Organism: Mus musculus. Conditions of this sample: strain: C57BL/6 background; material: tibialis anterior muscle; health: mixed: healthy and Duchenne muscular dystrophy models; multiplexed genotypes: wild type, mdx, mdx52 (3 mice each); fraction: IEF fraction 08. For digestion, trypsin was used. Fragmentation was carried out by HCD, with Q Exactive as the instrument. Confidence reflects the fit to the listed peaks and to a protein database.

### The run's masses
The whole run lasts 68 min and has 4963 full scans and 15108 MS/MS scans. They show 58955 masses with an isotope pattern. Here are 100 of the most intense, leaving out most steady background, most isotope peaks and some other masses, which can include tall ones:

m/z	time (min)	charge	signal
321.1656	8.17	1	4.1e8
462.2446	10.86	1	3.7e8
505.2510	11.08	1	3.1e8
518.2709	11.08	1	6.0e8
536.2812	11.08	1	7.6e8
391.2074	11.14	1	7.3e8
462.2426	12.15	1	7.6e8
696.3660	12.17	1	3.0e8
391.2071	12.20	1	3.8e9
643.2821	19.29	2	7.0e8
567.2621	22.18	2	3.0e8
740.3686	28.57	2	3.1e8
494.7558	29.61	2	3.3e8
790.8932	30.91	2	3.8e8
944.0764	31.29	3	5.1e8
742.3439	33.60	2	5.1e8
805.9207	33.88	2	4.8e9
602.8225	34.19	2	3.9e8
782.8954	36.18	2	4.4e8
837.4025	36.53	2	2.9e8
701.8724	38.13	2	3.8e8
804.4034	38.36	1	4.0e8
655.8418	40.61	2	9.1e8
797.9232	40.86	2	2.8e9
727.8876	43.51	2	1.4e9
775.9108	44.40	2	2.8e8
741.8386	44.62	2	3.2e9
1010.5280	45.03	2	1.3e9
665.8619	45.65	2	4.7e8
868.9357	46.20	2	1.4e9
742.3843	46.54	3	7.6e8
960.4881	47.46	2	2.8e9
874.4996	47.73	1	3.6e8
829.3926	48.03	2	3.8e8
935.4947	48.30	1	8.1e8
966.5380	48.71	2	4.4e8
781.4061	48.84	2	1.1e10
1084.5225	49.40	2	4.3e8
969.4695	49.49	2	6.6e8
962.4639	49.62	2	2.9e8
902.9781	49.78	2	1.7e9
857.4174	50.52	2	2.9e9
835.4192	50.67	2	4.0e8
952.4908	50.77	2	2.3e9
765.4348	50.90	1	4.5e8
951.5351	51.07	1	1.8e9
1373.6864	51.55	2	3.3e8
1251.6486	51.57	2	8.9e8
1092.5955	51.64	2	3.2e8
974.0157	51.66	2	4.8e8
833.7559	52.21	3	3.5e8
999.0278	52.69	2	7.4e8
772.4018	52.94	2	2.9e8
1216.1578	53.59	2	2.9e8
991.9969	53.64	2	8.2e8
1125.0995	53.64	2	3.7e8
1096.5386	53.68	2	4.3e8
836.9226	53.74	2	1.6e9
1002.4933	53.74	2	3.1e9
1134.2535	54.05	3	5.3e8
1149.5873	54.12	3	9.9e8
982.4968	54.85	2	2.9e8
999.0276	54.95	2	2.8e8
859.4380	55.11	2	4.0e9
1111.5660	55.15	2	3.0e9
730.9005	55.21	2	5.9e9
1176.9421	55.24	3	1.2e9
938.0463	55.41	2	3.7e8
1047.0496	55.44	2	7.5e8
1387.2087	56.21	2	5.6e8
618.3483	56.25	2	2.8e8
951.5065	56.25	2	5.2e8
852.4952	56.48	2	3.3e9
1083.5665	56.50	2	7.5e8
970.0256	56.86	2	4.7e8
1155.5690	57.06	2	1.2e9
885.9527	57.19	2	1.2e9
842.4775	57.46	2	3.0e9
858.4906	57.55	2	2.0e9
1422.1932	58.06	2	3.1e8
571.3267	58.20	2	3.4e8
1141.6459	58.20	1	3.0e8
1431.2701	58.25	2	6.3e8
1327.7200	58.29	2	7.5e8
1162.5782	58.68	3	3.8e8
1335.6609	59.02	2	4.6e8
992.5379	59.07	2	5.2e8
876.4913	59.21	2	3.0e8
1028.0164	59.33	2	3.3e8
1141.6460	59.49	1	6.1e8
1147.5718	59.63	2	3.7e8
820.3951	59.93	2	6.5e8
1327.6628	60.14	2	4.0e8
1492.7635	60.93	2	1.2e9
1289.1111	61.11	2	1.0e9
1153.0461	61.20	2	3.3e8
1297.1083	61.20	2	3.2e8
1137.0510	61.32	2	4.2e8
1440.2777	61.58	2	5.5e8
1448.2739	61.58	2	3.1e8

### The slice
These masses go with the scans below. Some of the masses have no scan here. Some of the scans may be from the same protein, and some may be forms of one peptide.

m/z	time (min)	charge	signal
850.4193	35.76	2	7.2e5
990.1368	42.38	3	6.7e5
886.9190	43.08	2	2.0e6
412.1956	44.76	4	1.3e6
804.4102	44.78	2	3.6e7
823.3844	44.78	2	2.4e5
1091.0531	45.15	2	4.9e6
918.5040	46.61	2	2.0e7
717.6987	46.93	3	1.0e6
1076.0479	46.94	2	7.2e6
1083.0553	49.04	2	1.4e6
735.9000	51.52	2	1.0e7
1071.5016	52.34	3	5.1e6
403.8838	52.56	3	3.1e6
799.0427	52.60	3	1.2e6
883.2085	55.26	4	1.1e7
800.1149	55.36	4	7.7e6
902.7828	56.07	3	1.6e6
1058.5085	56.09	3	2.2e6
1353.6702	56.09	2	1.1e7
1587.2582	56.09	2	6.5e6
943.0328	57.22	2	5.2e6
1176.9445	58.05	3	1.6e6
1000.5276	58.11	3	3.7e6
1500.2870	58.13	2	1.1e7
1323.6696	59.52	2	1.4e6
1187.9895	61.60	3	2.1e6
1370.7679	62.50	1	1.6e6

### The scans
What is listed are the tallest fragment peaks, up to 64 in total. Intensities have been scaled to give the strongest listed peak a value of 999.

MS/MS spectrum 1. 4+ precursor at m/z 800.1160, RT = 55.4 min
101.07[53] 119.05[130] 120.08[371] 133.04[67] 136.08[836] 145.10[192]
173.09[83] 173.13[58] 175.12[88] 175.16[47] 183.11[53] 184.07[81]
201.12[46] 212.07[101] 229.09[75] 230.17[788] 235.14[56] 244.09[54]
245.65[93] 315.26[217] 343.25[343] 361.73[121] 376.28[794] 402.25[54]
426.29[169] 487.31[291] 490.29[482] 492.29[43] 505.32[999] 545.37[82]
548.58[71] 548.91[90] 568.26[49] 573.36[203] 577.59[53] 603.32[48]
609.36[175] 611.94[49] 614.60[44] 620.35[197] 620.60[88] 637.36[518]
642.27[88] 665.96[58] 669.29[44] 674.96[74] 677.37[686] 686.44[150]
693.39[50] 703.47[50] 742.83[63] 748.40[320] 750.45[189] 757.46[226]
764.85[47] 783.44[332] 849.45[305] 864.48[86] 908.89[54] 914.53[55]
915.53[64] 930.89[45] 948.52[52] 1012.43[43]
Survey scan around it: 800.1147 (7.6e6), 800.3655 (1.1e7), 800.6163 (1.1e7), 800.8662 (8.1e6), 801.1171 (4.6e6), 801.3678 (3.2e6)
Likeliest peptide: [TMT6plex]-IM[Oxidation]FINNC[Carbamidomethyl]SLTDDSEYYVTAGDEK[TMT6plex] with a potassium ion in place of a proton (+37.956 Da) (unlocalised)
Estimated confidence: 0.90
Peaks accounted for:
y1: 376.28
y2: 505.32
y3: 620.35
y4: 677.37
y5: 748.40
y6: 849.45
y7: 948.52
y11^2: 764.85
b1: 343.25
b2: 490.29
b3: 637.36
b4: 750.45
b5: 864.48
y2-H2O: 487.31
y3-NH3: 603.32
b2-CH4SO: 426.29
b3-CH4SO: 573.36
b4-CH4SO: 686.44
b6-CH4SO: 914.53
a1: 315.26
a3: 609.36
int TA-CO: 145.10
int TA: 173.09
int SL-CO: 173.13
int SL-H2O: 183.11
int SL: 201.12
int NN: 229.09
int AGD: 244.09
F immonium: 120.08
C(cam) immonium: 133.04
Y immonium: 136.08
intact tag: 230.17

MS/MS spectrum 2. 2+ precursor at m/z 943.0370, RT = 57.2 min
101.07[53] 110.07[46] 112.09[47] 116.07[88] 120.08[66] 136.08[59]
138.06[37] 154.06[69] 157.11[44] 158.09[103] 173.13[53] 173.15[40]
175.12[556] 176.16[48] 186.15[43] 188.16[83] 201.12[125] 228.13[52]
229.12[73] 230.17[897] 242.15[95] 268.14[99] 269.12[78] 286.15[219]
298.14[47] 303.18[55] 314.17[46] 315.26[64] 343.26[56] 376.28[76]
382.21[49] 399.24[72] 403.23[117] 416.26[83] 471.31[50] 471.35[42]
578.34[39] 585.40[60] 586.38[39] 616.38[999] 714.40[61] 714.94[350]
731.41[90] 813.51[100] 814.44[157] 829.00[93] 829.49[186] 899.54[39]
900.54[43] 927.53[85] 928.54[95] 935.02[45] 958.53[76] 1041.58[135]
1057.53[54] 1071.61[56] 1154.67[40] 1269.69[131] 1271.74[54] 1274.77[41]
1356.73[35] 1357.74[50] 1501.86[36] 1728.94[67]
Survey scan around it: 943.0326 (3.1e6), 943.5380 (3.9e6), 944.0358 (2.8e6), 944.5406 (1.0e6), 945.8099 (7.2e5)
Likeliest peptide: [Acetyl]-ADIDK[TMT6plex]LNIDSIIQR
Estimated confidence: 0.99
Peaks accounted for:
y1: 175.12
y2: 303.18
y3: 416.26
y5: 616.38
y6: 731.41
y8: 958.53
y9: 1071.61
y10^2: 714.94
y12^2: 829.00
b5: 814.44
b6: 927.53
b7: 1041.58
b8: 1154.67
b9: 1269.69
b10: 1356.73
y1-H2O: 157.11
y1-NH3: 158.09
y2-NH3: 286.15
y3-NH3: 399.24
a3: 314.17
a6: 899.54
int SI-CO: 173.13
int SI: 201.12
int LN: 228.13
int DI: 229.12
int IQ: 242.15
int K[TMT6plex]L: 471.35
int K[TMT6plex]LN: 585.40
int IDK[TMT6plex]: 586.38
Q immonium: 101.07
R-NH3 immonium: 112.09
intact tag: 230.17
a6 13C: 900.54
b6 13C: 928.54
b10 13C: 1357.74

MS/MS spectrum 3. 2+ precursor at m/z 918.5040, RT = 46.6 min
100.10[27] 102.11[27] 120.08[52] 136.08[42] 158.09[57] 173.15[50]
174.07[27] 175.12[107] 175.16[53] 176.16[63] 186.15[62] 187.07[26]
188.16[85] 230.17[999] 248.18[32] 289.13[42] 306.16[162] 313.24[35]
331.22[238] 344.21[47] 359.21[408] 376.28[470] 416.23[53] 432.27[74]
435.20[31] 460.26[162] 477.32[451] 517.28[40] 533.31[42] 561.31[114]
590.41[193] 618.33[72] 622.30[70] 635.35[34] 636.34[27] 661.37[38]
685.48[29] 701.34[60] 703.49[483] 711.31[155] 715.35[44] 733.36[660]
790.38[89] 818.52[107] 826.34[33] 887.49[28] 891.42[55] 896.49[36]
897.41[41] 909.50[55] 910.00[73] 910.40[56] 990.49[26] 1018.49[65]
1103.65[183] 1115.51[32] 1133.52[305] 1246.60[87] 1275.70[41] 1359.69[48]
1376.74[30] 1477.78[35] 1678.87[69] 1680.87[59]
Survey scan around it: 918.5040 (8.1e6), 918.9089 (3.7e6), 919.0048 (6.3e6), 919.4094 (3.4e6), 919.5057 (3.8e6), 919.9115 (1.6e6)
Likeliest peptide: [TMT6plex]-ETTGDGEVDLLTK[TMT6plex]
Estimated confidence: 0.99
Peaks accounted for:
y1: 376.28
y2: 477.32
y3: 590.41
y4: 703.49
y5: 818.52
y8: 1103.65
y10: 1275.70
y11: 1376.74
y12: 1477.78
b1: 359.21
b2: 460.26
b3: 561.31
b4: 618.33
b5: 733.36
b6: 790.38
b8: 1018.49
b9: 1133.52
b10: 1246.60
b11: 1359.69
y4-H2O: 685.48
b5-H2O: 715.35
b9-H2O: 1115.51
a1: 331.22
a2: 432.27
a3: 533.31
a8: 990.49
precursor-H2O^2: 909.50
int GE: 187.07
intact tag: 230.17
precursor-H2O^2 13C: 910.00

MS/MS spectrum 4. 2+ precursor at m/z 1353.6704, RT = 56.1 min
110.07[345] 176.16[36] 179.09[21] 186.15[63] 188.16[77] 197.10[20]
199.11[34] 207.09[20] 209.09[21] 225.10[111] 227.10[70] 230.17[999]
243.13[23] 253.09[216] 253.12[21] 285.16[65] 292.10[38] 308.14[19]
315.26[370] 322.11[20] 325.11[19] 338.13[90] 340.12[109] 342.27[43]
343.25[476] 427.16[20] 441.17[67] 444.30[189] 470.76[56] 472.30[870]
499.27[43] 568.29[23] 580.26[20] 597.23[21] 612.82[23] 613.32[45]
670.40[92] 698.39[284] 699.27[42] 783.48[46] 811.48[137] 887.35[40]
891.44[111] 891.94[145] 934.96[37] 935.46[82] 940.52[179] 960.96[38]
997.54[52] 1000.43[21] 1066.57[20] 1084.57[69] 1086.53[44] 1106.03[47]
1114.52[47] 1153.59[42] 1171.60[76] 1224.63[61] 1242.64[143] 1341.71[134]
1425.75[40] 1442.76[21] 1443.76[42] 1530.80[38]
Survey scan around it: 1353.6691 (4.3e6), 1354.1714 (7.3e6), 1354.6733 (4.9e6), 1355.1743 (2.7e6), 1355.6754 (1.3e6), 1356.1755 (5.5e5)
Likeliest peptide: [TMT6plex]-IEPELEGSSAVTSHDSSTNGLISF
Estimated confidence: 0.99
Peaks accounted for:
y2: 253.12
b1: 343.25
b2: 472.30
b4: 698.39
b5: 811.48
b6: 940.52
b7: 997.54
b8: 1084.57
b9: 1171.60
b10: 1242.64
b11: 1341.71
b12: 1442.76
b15^2: 891.44
b16^2: 934.96
b20^2: 1114.52
b8-H2O: 1066.57
b9-H2O: 1153.59
b10-H2O: 1224.63
a1: 315.26
a2: 444.30
a4: 670.40
a5: 783.48
int SH-CO: 197.10
int EP-CO: 199.11
int SH-H2O: 207.09
int EP-H2O: 209.09
int SH: 225.10
int EP: 227.10
int EL: 243.13
int HD: 253.09
int NGL: 285.16
int SHD-H2O: 322.11
int SHD: 340.12
int SHDS: 427.16
int TSHD: 441.17
H immonium: 110.07
intact tag: 230.17
b15^2 13C: 891.94

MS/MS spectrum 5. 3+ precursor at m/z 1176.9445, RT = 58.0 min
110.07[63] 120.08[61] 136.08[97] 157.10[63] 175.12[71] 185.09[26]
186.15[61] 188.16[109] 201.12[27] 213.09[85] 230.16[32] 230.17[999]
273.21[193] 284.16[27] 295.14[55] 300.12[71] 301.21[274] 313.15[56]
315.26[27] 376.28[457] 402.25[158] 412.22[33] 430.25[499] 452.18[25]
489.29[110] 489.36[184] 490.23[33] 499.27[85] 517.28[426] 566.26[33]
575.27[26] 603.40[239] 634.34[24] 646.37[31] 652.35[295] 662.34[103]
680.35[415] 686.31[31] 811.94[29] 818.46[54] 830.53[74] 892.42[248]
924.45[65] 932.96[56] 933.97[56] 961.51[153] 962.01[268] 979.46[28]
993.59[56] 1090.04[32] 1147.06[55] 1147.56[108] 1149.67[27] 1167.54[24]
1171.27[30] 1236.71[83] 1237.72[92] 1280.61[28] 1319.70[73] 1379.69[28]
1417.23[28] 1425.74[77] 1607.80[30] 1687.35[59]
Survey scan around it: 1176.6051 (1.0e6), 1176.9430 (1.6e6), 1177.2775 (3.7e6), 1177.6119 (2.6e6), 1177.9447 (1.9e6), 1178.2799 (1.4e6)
Likeliest peptide: [TMT6plex]-AESYPDSSTLVIDVAERDDSGVYNINLK[TMT6plex]
Estimated confidence: 0.99
Peaks accounted for:
y1: 376.28
y2: 489.36
y3: 603.40
y5: 830.53
y6: 993.59
y8: 1149.67
y9: 1236.71
y12^2: 811.94
y15^2: 961.51
b1: 301.21
b2: 430.25
b3: 517.28
b4: 680.35
b6: 892.42
b7: 979.46
b9: 1167.54
b10: 1280.61
b11: 1379.69
b13: 1607.80
b19^2: 1147.06
b3-H2O: 499.27
b4-H2O: 662.34
a1: 273.21
a2: 402.25
a3: 489.29
a4: 652.35
precursor-NH3^3: 1171.27
int GV: 157.10
int PD-CO: 185.09
int PD: 213.09
int PDS: 300.12
Y immonium: 136.08
intact tag: 230.17
y15^2 13C: 962.01
b19^2 13C: 1147.56
y9 13C: 1237.72

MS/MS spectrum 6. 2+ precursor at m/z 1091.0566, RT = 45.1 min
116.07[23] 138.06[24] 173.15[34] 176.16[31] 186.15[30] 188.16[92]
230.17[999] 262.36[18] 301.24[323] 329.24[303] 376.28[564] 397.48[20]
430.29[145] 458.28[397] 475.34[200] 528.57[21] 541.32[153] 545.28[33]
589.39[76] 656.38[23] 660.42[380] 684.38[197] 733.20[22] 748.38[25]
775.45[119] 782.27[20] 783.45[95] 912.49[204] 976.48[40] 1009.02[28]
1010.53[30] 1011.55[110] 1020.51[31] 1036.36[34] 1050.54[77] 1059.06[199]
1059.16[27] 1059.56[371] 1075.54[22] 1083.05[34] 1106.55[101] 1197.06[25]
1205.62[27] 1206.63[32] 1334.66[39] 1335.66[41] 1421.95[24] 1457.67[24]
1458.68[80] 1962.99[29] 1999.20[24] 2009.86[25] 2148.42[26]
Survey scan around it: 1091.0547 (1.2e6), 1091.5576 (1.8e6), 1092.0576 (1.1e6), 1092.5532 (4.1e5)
Likeliest peptide: [TMT6plex]-VEM[Oxidation]E[Methyl]VEVSEDDANVK[TMT6plex]
Estimated confidence: 0.90
Peaks accounted for:
y1: 376.28
y2: 475.34
y3: 589.39
y4: 660.42
y5: 775.45
y8: 1106.55
y9: 1205.62
y10: 1334.66
b1: 329.24
b2: 458.28
b4: 748.38
b6: 976.48
b3-CH4SO: 541.32
b4-CH4SO: 684.38
b5-CH4SO: 783.45
b6-CH4SO: 912.49
b7-CH4SO: 1011.55
a1: 301.24
a2: 430.29
intact tag: 230.17
y9 13C: 1206.63
y10 13C: 1335.66

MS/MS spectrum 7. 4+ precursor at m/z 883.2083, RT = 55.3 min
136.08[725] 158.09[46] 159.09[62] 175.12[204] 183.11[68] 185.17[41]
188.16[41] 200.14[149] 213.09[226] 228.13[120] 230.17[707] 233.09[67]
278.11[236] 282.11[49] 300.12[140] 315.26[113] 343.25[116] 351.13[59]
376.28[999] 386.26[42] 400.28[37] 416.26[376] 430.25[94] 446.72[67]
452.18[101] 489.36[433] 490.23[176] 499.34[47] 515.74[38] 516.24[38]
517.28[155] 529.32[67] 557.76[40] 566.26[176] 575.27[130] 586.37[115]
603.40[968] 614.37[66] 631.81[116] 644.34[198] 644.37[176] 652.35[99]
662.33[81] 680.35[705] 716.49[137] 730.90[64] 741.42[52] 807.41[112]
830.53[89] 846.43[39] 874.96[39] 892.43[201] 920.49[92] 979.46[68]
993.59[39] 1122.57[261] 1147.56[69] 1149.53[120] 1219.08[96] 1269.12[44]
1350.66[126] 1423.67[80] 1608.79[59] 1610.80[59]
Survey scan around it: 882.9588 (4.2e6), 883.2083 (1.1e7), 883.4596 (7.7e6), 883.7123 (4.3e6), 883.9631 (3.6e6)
Likeliest peptide: [TMT6plex]-AESYPDSSTLVIDVAERDDSGVYNINLK[TMT6plex] selected as M+1
Estimated confidence: 0.40
Peaks accounted for:
y1: 376.28
y2: 489.36
y3: 603.40
y4: 716.49
y5: 830.53
y6: 993.59
b2: 430.25
b3: 517.28
b4: 680.35
b6: 892.43
b7: 979.46
b21^2: 1219.08
y3-NH3: 586.37
b4-H2O: 662.33
b9-H2O: 1149.53
a4: 652.35
int NI-CO: 200.14
int PD: 213.09
int NI: 228.13
int YN: 278.11
int PDS-H2O: 282.11
int PDS: 300.12
Y immonium: 136.08
intact tag: 230.17

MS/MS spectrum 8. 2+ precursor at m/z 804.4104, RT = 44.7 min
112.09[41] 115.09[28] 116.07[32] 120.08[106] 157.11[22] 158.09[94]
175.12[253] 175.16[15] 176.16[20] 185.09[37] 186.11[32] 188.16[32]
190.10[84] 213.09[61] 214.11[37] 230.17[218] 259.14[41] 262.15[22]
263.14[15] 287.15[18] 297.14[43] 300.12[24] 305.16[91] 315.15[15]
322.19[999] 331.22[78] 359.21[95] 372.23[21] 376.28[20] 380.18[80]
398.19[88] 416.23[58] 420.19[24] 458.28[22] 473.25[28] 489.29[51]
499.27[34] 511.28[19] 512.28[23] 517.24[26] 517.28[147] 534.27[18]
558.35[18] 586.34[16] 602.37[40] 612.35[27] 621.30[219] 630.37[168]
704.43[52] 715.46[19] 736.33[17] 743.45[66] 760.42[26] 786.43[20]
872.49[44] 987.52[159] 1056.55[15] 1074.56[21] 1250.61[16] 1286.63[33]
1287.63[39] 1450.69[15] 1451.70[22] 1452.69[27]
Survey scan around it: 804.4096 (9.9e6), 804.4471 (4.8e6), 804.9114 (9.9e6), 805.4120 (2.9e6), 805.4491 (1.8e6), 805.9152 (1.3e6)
Likeliest peptide: [TMT6plex]-EGTLIEDSPDFR
Estimated confidence: 0.99
Peaks accounted for:
y1: 175.12
y2: 322.19
y4: 534.27
y5: 621.30
y6: 736.33
b1: 359.21
b2: 416.23
b3: 517.28
b4: 630.37
b5: 743.45
b6: 872.49
b7: 987.52
b8: 1074.56
b10: 1286.63
y1-H2O: 157.11
y1-NH3: 158.09
y2-NH3: 305.16
y3-NH3: 420.19
y4-NH3: 517.24
b3-H2O: 499.27
b4-H2O: 612.35
b8-H2O: 1056.55
a1: 331.22
a3: 489.29
a4: 602.37
a5: 715.46
int SP: 185.09
int PD: 213.09
int DSP: 300.12
R-NH3 immonium: 112.09
F immonium: 120.08
intact tag: 230.17
b10 13C: 1287.63

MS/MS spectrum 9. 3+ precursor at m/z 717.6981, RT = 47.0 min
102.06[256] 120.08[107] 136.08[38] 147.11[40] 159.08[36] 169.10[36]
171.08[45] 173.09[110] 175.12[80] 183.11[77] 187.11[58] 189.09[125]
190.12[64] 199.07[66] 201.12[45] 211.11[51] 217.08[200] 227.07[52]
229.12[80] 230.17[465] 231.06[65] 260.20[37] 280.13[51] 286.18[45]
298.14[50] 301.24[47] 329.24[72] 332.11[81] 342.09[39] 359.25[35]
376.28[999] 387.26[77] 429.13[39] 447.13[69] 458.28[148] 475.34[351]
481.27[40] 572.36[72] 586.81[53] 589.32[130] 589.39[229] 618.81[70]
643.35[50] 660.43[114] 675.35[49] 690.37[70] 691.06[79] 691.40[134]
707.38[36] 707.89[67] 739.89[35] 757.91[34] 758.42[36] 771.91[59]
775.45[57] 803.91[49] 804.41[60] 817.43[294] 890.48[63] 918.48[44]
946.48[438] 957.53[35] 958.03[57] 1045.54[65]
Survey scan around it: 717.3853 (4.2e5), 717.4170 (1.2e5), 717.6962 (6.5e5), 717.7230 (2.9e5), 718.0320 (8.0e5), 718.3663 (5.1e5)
Against scan 6, this peptide measures about 30.03 Da lighter. Shared peaks include scan 6's b1, b2, y1, y2, y3, y4 and y5. Shifted by that mass: that scan's b6 to 946.48.
Likeliest peptide: [TMT6plex]-VEMEVEVSEDDANVK[TMT6plex]
Estimated confidence: 0.90
Peaks accounted for:
y1: 376.28
y2: 475.34
y3: 589.39
y4: 660.43
y5: 775.45
y6: 890.48
b1: 329.24
b2: 458.28
b3: 589.32
b5: 817.43
b6: 946.48
b7: 1045.54
y1-NH3: 359.25
y3-NH3: 572.36
a1: 301.24
a6: 918.48
int VS-H2O: 169.10
int VS: 187.11
int SE-CO: 189.09
int SE-H2O: 199.07
int EV-CO: 201.12
int EV-H2O: 211.11
int SE: 217.08
int EV: 229.12
int DD: 231.06
int SED: 332.11
int SEDD: 447.13
E immonium: 102.06
intact tag: 230.17

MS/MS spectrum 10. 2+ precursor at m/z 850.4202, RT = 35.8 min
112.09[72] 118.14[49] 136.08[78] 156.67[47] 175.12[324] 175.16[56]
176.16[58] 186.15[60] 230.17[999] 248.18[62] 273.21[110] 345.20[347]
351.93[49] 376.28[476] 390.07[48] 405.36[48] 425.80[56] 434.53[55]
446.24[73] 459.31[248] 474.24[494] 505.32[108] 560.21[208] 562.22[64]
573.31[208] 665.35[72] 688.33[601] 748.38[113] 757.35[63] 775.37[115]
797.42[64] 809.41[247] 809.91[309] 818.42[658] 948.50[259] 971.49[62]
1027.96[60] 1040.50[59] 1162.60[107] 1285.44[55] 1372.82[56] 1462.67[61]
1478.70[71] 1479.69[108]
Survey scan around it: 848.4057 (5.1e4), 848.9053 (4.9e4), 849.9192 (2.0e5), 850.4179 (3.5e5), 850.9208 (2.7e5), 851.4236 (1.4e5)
Likeliest peptide: [TMT6plex]-DEVDSLM[Oxidation]C[Carbamidomethyl]EK[TMT6plex]
Estimated confidence: 0.99
Peaks accounted for:
y1: 376.28
y2: 505.32
y3: 665.35
b1: 345.20
b2: 474.24
b3: 573.31
b4: 688.33
b5: 775.37
y4-CH4SO: 748.38
y6-CH4SO: 948.50
y8-CH4SO: 1162.60
b5-H2O: 757.35
b7-CH4SO: 971.49
a2: 446.24
precursor-CH4SO^2: 818.42
intact tag: 230.17

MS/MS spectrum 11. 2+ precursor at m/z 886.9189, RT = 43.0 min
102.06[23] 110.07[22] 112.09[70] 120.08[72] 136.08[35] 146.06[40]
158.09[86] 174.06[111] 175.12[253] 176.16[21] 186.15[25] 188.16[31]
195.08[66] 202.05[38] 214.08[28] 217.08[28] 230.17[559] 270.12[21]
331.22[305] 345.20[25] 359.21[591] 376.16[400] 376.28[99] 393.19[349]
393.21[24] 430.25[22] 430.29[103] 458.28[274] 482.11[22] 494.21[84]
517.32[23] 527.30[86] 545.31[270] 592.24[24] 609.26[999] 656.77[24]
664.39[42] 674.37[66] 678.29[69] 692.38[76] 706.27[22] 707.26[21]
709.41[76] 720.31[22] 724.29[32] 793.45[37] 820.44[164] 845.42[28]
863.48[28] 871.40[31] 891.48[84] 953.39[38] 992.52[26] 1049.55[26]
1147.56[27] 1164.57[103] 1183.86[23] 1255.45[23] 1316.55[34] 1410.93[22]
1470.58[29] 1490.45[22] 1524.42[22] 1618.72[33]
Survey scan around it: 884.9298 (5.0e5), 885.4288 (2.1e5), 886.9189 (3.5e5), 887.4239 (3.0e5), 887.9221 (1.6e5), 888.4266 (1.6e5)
Likeliest peptide: [TMT6plex]-EVSFQATGDSEW[Dioxidation]R
Estimated confidence: 0.90
Peaks accounted for:
y1: 175.12
y2: 393.19
y4: 609.26
y5: 724.29
y8: 953.39
b1: 359.21
b2: 458.28
b3: 545.31
b4: 692.38
b5: 820.44
b6: 891.48
b7: 992.52
b8: 1049.55
b9: 1164.57
y1-NH3: 158.09
y2-NH3: 376.16
y4-NH3: 592.24
y5-H2O: 706.27
y5-NH3: 707.26
b3-H2O: 527.30
b4-H2O: 674.37
b9-NH3: 1147.56
a1: 331.22
a2: 430.29
a3: 517.32
a4: 664.39
a6: 863.48
int SE: 217.08
E immonium: 102.06
R-NH3 immonium: 112.09
F immonium: 120.08
intact tag: 230.17

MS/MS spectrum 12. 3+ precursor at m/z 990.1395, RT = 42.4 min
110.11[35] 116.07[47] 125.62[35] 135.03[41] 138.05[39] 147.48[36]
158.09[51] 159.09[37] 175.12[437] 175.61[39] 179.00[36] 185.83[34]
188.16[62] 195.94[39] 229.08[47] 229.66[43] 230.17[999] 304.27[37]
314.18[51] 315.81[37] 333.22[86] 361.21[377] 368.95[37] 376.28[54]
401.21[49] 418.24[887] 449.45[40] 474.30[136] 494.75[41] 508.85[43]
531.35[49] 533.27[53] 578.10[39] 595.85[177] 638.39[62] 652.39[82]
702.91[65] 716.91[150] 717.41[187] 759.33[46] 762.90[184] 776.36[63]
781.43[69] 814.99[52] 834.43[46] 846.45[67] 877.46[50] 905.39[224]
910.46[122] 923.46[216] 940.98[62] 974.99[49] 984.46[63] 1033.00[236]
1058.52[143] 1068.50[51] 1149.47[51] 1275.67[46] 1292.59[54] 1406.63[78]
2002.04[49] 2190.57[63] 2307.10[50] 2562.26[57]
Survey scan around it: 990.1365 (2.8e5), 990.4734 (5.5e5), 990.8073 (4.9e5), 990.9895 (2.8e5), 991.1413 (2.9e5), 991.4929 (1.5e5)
Likeliest peptide: [TMT6plex]-MLTEEK[TMT6plex]IEEEEEDENEDSGVR
Estimated confidence: 0.99
Peaks accounted for:
y1: 175.12
y4: 418.24
y5: 533.27
y7: 776.36
y8: 905.39
y10: 1149.47
y16^2: 1068.50
b1: 361.21
b2: 474.30
b6^2: 595.85
b7^2: 652.39
b8^2: 716.91
b9^2: 781.43
b11^2: 910.46
b12^2: 974.99
b15: 2307.10
y1-NH3: 158.09
y3-NH3: 314.18
y4-NH3: 401.21
y7-NH3: 759.33
a1: 333.22
precursor-NH3^3: 984.46
intact tag: 230.17
b8^2 13C: 717.41

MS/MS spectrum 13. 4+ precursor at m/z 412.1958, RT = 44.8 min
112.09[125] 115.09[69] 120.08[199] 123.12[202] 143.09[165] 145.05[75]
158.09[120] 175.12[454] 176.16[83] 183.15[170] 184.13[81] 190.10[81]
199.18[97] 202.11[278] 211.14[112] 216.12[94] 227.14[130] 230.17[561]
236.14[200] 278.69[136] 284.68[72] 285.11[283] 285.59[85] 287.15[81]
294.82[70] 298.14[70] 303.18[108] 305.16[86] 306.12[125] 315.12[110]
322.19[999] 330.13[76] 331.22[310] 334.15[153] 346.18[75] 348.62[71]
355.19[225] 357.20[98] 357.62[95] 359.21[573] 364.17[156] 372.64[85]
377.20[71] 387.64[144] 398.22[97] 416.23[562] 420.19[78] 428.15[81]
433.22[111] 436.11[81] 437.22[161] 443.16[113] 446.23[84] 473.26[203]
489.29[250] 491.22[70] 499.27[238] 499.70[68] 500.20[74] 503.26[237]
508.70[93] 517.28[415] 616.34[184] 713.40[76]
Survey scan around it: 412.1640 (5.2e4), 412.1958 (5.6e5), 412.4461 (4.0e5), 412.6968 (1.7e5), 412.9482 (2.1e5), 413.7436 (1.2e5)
Relative to scan 8, this peptide measures about 37.95 Da heavier. Shared peaks include scan 8's b1, b2, b3, y1 and y2.
Likeliest peptide: [TMT6plex]-EGTLIEDSPDFR with a calcium ion in place of two protons (+37.947 Da) (unlocalised)
Estimated confidence: 0.90
Peaks accounted for:
y1: 175.12
y2: 322.19
y3: 437.22
y6^2: 387.64
y8^2: 508.70
b1: 359.21
b2: 416.23
b3: 517.28
y1-NH3: 158.09
y2-NH3: 305.16
y3-NH3: 420.19
y7-H2O^2: 443.16
y8-H2O^2: 499.70
b2-H2O: 398.22
b3-H2O: 499.27
a1: 331.22
a3: 489.29
R-NH3 immonium: 112.09
F immonium: 120.08
intact tag: 230.17
y8-H2O^2 13C: 500.20

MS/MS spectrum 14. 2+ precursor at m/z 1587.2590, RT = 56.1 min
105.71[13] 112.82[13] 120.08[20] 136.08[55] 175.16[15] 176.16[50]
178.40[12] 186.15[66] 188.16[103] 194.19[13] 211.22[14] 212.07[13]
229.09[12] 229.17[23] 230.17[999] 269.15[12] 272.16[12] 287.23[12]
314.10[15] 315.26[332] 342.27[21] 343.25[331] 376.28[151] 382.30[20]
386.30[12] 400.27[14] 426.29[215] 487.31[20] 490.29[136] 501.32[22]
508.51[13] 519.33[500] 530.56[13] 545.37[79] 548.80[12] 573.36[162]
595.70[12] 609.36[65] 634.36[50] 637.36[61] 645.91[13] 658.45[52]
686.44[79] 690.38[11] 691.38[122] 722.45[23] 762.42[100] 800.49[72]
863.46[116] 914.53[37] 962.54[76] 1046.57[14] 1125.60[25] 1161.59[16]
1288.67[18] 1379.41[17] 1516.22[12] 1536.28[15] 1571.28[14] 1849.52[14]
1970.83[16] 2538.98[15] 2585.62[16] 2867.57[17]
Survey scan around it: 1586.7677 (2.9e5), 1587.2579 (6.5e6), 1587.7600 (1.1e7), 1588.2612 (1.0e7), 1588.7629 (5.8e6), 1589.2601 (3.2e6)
Against scan 1, this peptide measures about 23.93 Da lighter. Recurring here: scan 1's b1, b2, b3 and y1.
Likeliest peptide: [TMT6plex]-IM[Oxidation]FINNC[Carbamidomethyl]SLTDDSEYYVTAGDE[Methyl]K[TMT6plex]
Estimated confidence: 0.90
Peaks accounted for:
y1: 376.28
y2: 519.33
y3: 634.36
y4: 691.38
y5: 762.42
y6: 863.46
y7: 962.54
y8: 1125.60
y9: 1288.67
b1: 343.25
b2: 490.29
b3: 637.36
y2-H2O: 501.32
b2-CH4SO: 426.29
b3-CH4SO: 573.36
b4-CH4SO: 686.44
b5-CH4SO: 800.49
b6-CH4SO: 914.53
b8-CH4SO: 1161.59
a1: 315.26
a3: 609.36
int NN: 229.09
int VTA: 272.16
F immonium: 120.08
Y immonium: 136.08
intact tag: 230.17

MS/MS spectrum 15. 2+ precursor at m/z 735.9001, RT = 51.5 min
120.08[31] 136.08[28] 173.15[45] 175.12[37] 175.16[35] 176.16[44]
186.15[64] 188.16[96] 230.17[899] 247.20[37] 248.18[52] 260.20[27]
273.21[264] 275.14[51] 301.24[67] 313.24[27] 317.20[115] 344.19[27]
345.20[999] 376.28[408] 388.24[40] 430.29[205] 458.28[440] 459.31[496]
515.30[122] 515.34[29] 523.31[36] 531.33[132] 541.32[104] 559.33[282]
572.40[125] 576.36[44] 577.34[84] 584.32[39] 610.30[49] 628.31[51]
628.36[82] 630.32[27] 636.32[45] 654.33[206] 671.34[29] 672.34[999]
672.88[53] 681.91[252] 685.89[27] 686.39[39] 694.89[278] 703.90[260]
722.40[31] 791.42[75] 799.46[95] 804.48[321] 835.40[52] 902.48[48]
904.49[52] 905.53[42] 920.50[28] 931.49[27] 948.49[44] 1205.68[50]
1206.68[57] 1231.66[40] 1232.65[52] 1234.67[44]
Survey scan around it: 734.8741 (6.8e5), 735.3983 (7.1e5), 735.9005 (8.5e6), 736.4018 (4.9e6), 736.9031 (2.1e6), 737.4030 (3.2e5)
Likeliest peptide: [TMT6plex]-DITYEPM[Oxidation]K[TMT6plex]
Estimated confidence: 0.99
Peaks accounted for:
y1: 376.28
y2: 523.31
b1: 345.20
b2: 458.28
b3: 559.33
b6: 948.49
y2-CH4SO: 459.31
b3-H2O: 541.32
a1: 317.20
a2: 430.29
a3: 531.33
a6: 920.50
precursor-CH4SO^2: 703.90
Y immonium: 136.08
intact tag: 230.17

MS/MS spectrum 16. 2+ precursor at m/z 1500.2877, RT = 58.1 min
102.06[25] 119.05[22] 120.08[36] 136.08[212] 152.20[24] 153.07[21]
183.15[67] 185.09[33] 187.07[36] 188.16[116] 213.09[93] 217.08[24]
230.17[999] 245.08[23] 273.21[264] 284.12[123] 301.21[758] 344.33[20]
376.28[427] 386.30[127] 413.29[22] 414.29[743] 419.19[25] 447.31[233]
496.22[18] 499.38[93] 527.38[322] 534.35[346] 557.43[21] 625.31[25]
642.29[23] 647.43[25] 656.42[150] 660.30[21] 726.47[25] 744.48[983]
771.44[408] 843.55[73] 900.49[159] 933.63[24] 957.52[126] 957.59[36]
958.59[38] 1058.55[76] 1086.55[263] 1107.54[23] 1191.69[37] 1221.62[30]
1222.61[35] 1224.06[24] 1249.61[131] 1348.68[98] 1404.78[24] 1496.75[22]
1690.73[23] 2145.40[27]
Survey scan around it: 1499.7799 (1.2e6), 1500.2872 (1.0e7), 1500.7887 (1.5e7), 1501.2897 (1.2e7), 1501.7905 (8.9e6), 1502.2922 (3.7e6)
Likeliest peptide: [TMT6plex]-ALIEDEGEYVFTPDAYNVPLSAK[TMT6plex]
Estimated confidence: 0.99
Peaks accounted for:
y1: 376.28
y2: 447.31
y3: 534.35
y4: 647.43
y5: 744.48
y6: 843.55
y7: 957.59
y9: 1191.69
b1: 301.21
b2: 414.29
b3: 527.38
b4: 656.42
b5: 771.44
b6: 900.49
b7: 957.52
b8: 1086.55
b9: 1249.61
b10: 1348.68
y5-H2O: 726.47
a1: 273.21
a2: 386.30
a3: 499.38
a8: 1058.55
a9: 1221.62
int PD-CO: 185.09
int EG: 187.07
int PD: 213.09
int ED-CO: 217.08
int ED: 245.08
int PDA: 284.12
int PDAYNV: 660.30
E immonium: 102.06
F immonium: 120.08
Y immonium: 136.08
intact tag: 230.17
y7 13C: 958.59
a9 13C: 1222.61

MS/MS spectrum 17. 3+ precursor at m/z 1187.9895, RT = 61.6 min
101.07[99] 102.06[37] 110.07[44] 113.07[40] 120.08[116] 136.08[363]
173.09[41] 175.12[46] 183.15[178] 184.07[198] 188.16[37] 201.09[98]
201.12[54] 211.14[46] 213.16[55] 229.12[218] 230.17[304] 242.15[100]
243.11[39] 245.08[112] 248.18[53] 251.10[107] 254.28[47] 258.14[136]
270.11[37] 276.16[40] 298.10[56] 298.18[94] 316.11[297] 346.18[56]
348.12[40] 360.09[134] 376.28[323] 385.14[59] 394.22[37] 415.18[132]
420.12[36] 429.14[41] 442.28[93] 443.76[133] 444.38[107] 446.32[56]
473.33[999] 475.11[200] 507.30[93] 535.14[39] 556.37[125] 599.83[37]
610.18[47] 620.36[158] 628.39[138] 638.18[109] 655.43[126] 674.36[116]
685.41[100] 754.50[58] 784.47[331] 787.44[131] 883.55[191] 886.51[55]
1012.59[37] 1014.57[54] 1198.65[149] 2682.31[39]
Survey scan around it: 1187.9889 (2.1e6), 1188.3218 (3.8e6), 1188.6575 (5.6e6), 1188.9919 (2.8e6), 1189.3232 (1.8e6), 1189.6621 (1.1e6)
Likeliest peptide: [TMT6plex]-GLIDGVVEADLVEALQEFGPISYVVVM[Oxidation]PK[TMT6plex]
Estimated confidence: 0.90
Peaks accounted for:
y1: 376.28
y2: 473.33
y3: 620.36
b4: 628.39
b5: 685.41
b6: 784.47
b7: 883.55
b8: 1012.59
b10: 1198.65
y3-CH4SO: 556.37
y4-CH4SO: 655.43
y5-CH4SO: 754.50
int EAD-H2O: 298.10
int PIS: 298.18
int EAD: 316.11
int VVM[Oxidation]: 346.18
int VEAD: 415.18
Q immonium: 101.07
E immonium: 102.06
F immonium: 120.08
Y immonium: 136.08
intact tag: 230.17

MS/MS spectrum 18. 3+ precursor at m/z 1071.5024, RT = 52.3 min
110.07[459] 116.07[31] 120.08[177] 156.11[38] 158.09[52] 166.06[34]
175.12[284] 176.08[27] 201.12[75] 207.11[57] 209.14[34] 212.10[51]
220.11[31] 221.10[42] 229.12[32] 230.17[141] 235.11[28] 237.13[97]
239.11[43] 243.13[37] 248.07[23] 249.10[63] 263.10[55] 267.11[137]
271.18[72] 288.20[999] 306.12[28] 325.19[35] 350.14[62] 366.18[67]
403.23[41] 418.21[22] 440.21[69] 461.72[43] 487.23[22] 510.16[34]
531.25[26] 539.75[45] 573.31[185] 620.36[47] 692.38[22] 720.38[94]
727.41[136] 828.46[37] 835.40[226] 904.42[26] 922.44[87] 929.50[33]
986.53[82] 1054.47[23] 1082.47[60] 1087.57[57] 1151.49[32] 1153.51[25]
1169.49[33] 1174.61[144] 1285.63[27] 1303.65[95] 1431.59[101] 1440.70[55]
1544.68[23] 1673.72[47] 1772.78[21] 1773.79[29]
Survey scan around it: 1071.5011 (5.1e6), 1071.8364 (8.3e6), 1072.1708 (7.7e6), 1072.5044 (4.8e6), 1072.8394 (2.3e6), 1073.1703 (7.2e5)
Likeliest peptide: [TMT6plex]-DK[Succinyl]FDSC[Carbamidomethyl]SFDLEVHESTGTTPNIDIR
Estimated confidence: 0.90
Peaks accounted for:
y1: 175.12
y2: 288.20
y3: 403.23
y6: 727.41
y7: 828.46
y8: 929.50
y9: 986.53
y10: 1087.57
y11: 1174.61
y12: 1303.65
y13: 1440.70
b2: 573.31
b3: 720.38
b4: 835.40
b4^2: 418.21
b5: 922.44
b5^2: 461.72
b6: 1082.47
b7: 1169.49
b9: 1431.59
b10: 1544.68
b11: 1673.72
b12: 1772.78
y1-NH3: 158.09
y2-NH3: 271.18
y12-H2O: 1285.63
b5-H2O: 904.42
b7-H2O: 1151.49
a3: 692.38
a6: 1054.47
int DL-CO: 201.12
int SF-CO: 207.11
int VH-CO: 209.14
int PN: 212.10
int DL: 229.12
int SF: 235.11
int VH: 237.13
int HE-CO: 239.11
int LE: 243.13
int SC[Carbamidomethyl]: 248.07
int HE-H2O: 249.10
int FD: 263.10
int HE: 267.11
int PNI: 325.19
int FDS: 350.14
int EVH: 366.18
int PNID: 440.21
int FDSC[Carbamidomethyl]: 510.16
H immonium: 110.07
F immonium: 120.08
intact tag: 230.17
b12 13C: 1773.79

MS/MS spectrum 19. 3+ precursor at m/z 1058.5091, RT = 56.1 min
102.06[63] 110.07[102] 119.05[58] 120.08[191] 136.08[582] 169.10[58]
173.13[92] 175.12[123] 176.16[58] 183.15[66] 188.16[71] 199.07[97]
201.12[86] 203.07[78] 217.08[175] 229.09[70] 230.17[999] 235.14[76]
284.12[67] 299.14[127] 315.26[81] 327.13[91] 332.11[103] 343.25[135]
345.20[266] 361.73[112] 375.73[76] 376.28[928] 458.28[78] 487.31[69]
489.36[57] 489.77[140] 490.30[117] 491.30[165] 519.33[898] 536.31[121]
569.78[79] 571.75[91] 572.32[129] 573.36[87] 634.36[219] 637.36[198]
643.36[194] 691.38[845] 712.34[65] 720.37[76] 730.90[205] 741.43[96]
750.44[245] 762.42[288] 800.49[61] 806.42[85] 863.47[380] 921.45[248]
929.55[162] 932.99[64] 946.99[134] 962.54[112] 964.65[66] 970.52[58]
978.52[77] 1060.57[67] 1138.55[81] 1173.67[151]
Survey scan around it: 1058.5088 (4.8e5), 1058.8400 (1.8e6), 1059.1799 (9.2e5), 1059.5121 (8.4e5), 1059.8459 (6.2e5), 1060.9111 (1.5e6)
Same neutral mass as scan 14, in a different charge state and at about the same time. Recurring here: scan 14's b3, y1, y2, y3, y4, y5, y6 and y7.
Likeliest peptide: [TMT6plex]-IM[Oxidation]FINNC[Carbamidomethyl]SLTDDSEYYVTAGDE[Methyl]K[TMT6plex]
Estimated confidence: 0.90
Peaks accounted for:
y1: 376.28
y2: 519.33
y3: 634.36
y4: 691.38
y5: 762.42
y6: 863.47
y7: 962.54
b1: 343.25
b3: 637.36
b4: 750.44
b6: 978.52
b7: 1138.55
b3-CH4SO: 573.36
b5-CH4SO: 800.49
a1: 315.26
int SL-CO: 173.13
int TD-H2O: 199.07
int SL: 201.12
int DS: 203.07
int TD: 217.08
int NN: 229.09
int YY-CO: 299.14
int YY: 327.13
int TDD: 332.11
E immonium: 102.06
F immonium: 120.08
Y immonium: 136.08
intact tag: 230.17

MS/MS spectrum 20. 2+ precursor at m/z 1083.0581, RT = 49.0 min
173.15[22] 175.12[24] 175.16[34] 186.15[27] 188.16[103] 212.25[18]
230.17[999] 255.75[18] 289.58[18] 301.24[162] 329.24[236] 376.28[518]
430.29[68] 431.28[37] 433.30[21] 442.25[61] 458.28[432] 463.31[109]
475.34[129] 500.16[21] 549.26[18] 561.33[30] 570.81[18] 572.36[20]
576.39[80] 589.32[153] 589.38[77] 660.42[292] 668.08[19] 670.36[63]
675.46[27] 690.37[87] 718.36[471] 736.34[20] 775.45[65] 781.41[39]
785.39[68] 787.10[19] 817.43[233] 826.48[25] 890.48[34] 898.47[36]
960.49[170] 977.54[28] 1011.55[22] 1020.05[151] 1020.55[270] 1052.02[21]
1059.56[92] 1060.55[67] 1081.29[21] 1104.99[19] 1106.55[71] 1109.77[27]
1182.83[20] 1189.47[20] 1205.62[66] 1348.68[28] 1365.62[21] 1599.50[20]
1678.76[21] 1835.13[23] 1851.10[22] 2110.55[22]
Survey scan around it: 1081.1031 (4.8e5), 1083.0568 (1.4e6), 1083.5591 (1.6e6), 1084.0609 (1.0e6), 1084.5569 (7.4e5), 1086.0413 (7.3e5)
Compared with scan 9, this peptide measures about 14.03 Da heavier. Shared peaks include scan 9's b3, b5, y1, y2, y3, y4, y5 and y6. Shifted by that mass: that scan's b6 to 960.49, b7 to 1059.56.
Likeliest peptide: [TMT6plex]-VEMEVE[Methyl]VSEDDANVK[TMT6plex]
Estimated confidence: 0.90
Peaks accounted for:
y1: 376.28
y2: 475.34
y3: 589.38
y4: 660.42
y5: 775.45
y6: 890.48
y8: 1106.55
y9: 1205.62
y10: 1348.68
b1: 329.24
b2: 458.28
b3: 589.32
b4: 718.36
b5: 817.43
b6: 960.49
b7: 1059.56
y3-NH3: 572.36
a1: 301.24
a2: 430.29
a3: 561.33
a4: 690.37
intact tag: 230.17

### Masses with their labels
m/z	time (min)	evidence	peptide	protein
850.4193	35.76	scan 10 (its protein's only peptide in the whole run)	[TMT6plex]-DEVDSLM[Oxidation]C[Carbamidomethyl]EK[TMT6plex]	Pkn2 (rests on one peptide)
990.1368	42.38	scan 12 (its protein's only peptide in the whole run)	[TMT6plex]-MLTEEK[TMT6plex]IEEEEEDENEDSGVR	Skt (rests on one peptide)
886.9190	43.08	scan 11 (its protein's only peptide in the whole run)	[TMT6plex]-EVSFQATGDSEW[Dioxidation]R	C1qbp (rests on one peptide)
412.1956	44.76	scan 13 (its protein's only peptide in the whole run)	[TMT6plex]-EGTLIEDSPDFR, carrying a calcium ion in place of two protons (+37.947 Da) at an undetermined site	Mypn (rests on one peptide)
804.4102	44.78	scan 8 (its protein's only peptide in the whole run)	[TMT6plex]-EGTLIEDSPDFR	Mypn (rests on one peptide)
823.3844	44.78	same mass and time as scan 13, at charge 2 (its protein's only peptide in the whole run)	[TMT6plex]-EGTLIEDSPDFR, carrying a calcium ion in place of two protons (+37.947 Da) at an undetermined site	Mypn (rests on one peptide)
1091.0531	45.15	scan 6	[TMT6plex]-VEM[Oxidation]E[Methyl]VEVSEDDANVK[TMT6plex]	Mybpc1
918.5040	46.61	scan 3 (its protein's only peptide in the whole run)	[TMT6plex]-ETTGDGEVDLLTK[TMT6plex]	Abcf2 (rests on one peptide)
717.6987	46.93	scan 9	[TMT6plex]-VEMEVEVSEDDANVK[TMT6plex]	Mybpc1
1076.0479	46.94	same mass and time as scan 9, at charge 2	[TMT6plex]-VEMEVEVSEDDANVK[TMT6plex]	Mybpc1
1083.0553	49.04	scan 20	[TMT6plex]-VEMEVE[Methyl]VSEDDANVK[TMT6plex]	Mybpc1
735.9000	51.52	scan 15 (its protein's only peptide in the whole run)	[TMT6plex]-DITYEPM[Oxidation]K[TMT6plex]	Kctd19 (rests on one peptide)
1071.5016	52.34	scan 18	[TMT6plex]-DK[Succinyl]FDSC[Carbamidomethyl]SFDLEVHESTGTTPNIDIR	Mybpc1
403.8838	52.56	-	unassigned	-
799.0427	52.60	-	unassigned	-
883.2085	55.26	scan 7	[TMT6plex]-AESYPDSSTLVIDVAERDDSGVYNINLK[TMT6plex] selected as M+1 (only a guess)	Mybpc1, if the peptide is right
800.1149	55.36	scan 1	[TMT6plex]-IM[Oxidation]FINNC[Carbamidomethyl]SLTDDSEYYVTAGDEK[TMT6plex] + a potassium ion in place of a proton (+37.956 Da) (site open)	Mybpc1
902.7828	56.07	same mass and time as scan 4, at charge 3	[TMT6plex]-IEPELEGSSAVTSHDSSTNGLISF	Gpi
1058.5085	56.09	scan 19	[TMT6plex]-IM[Oxidation]FINNC[Carbamidomethyl]SLTDDSEYYVTAGDE[Methyl]K[TMT6plex]	Mybpc1
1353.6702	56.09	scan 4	[TMT6plex]-IEPELEGSSAVTSHDSSTNGLISF	Gpi
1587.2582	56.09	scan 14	[TMT6plex]-IM[Oxidation]FINNC[Carbamidomethyl]SLTDDSEYYVTAGDE[Methyl]K[TMT6plex]	Mybpc1
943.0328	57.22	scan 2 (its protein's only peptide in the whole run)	[Acetyl]-ADIDK[TMT6plex]LNIDSIIQR	Ppp1cc (rests on one peptide)
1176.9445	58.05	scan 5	[TMT6plex]-AESYPDSSTLVIDVAERDDSGVYNINLK[TMT6plex]	Mybpc1
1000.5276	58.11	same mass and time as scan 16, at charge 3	[TMT6plex]-ALIEDEGEYVFTPDAYNVPLSAK[TMT6plex]	Mybpc1
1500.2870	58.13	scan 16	[TMT6plex]-ALIEDEGEYVFTPDAYNVPLSAK[TMT6plex]	Mybpc1
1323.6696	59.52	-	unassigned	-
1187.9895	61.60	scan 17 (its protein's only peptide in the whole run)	[TMT6plex]-GLIDGVVEADLVEALQEFGPISYVVVM[Oxidation]PK[TMT6plex]	Hnrnpl (rests on one peptide)
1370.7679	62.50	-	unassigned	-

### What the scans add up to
- Scans 1, 5, 6, 9, 14, 16, 18, 19 and 20: 5 peptides of Myosin-binding protein C, slow-type (Mybpc1, Q6P6L5). These scans cover residues 149-173, 309-331, 360-374, 494-516 and 576-603 of its 1124 residues. Scan 7 may belong here too.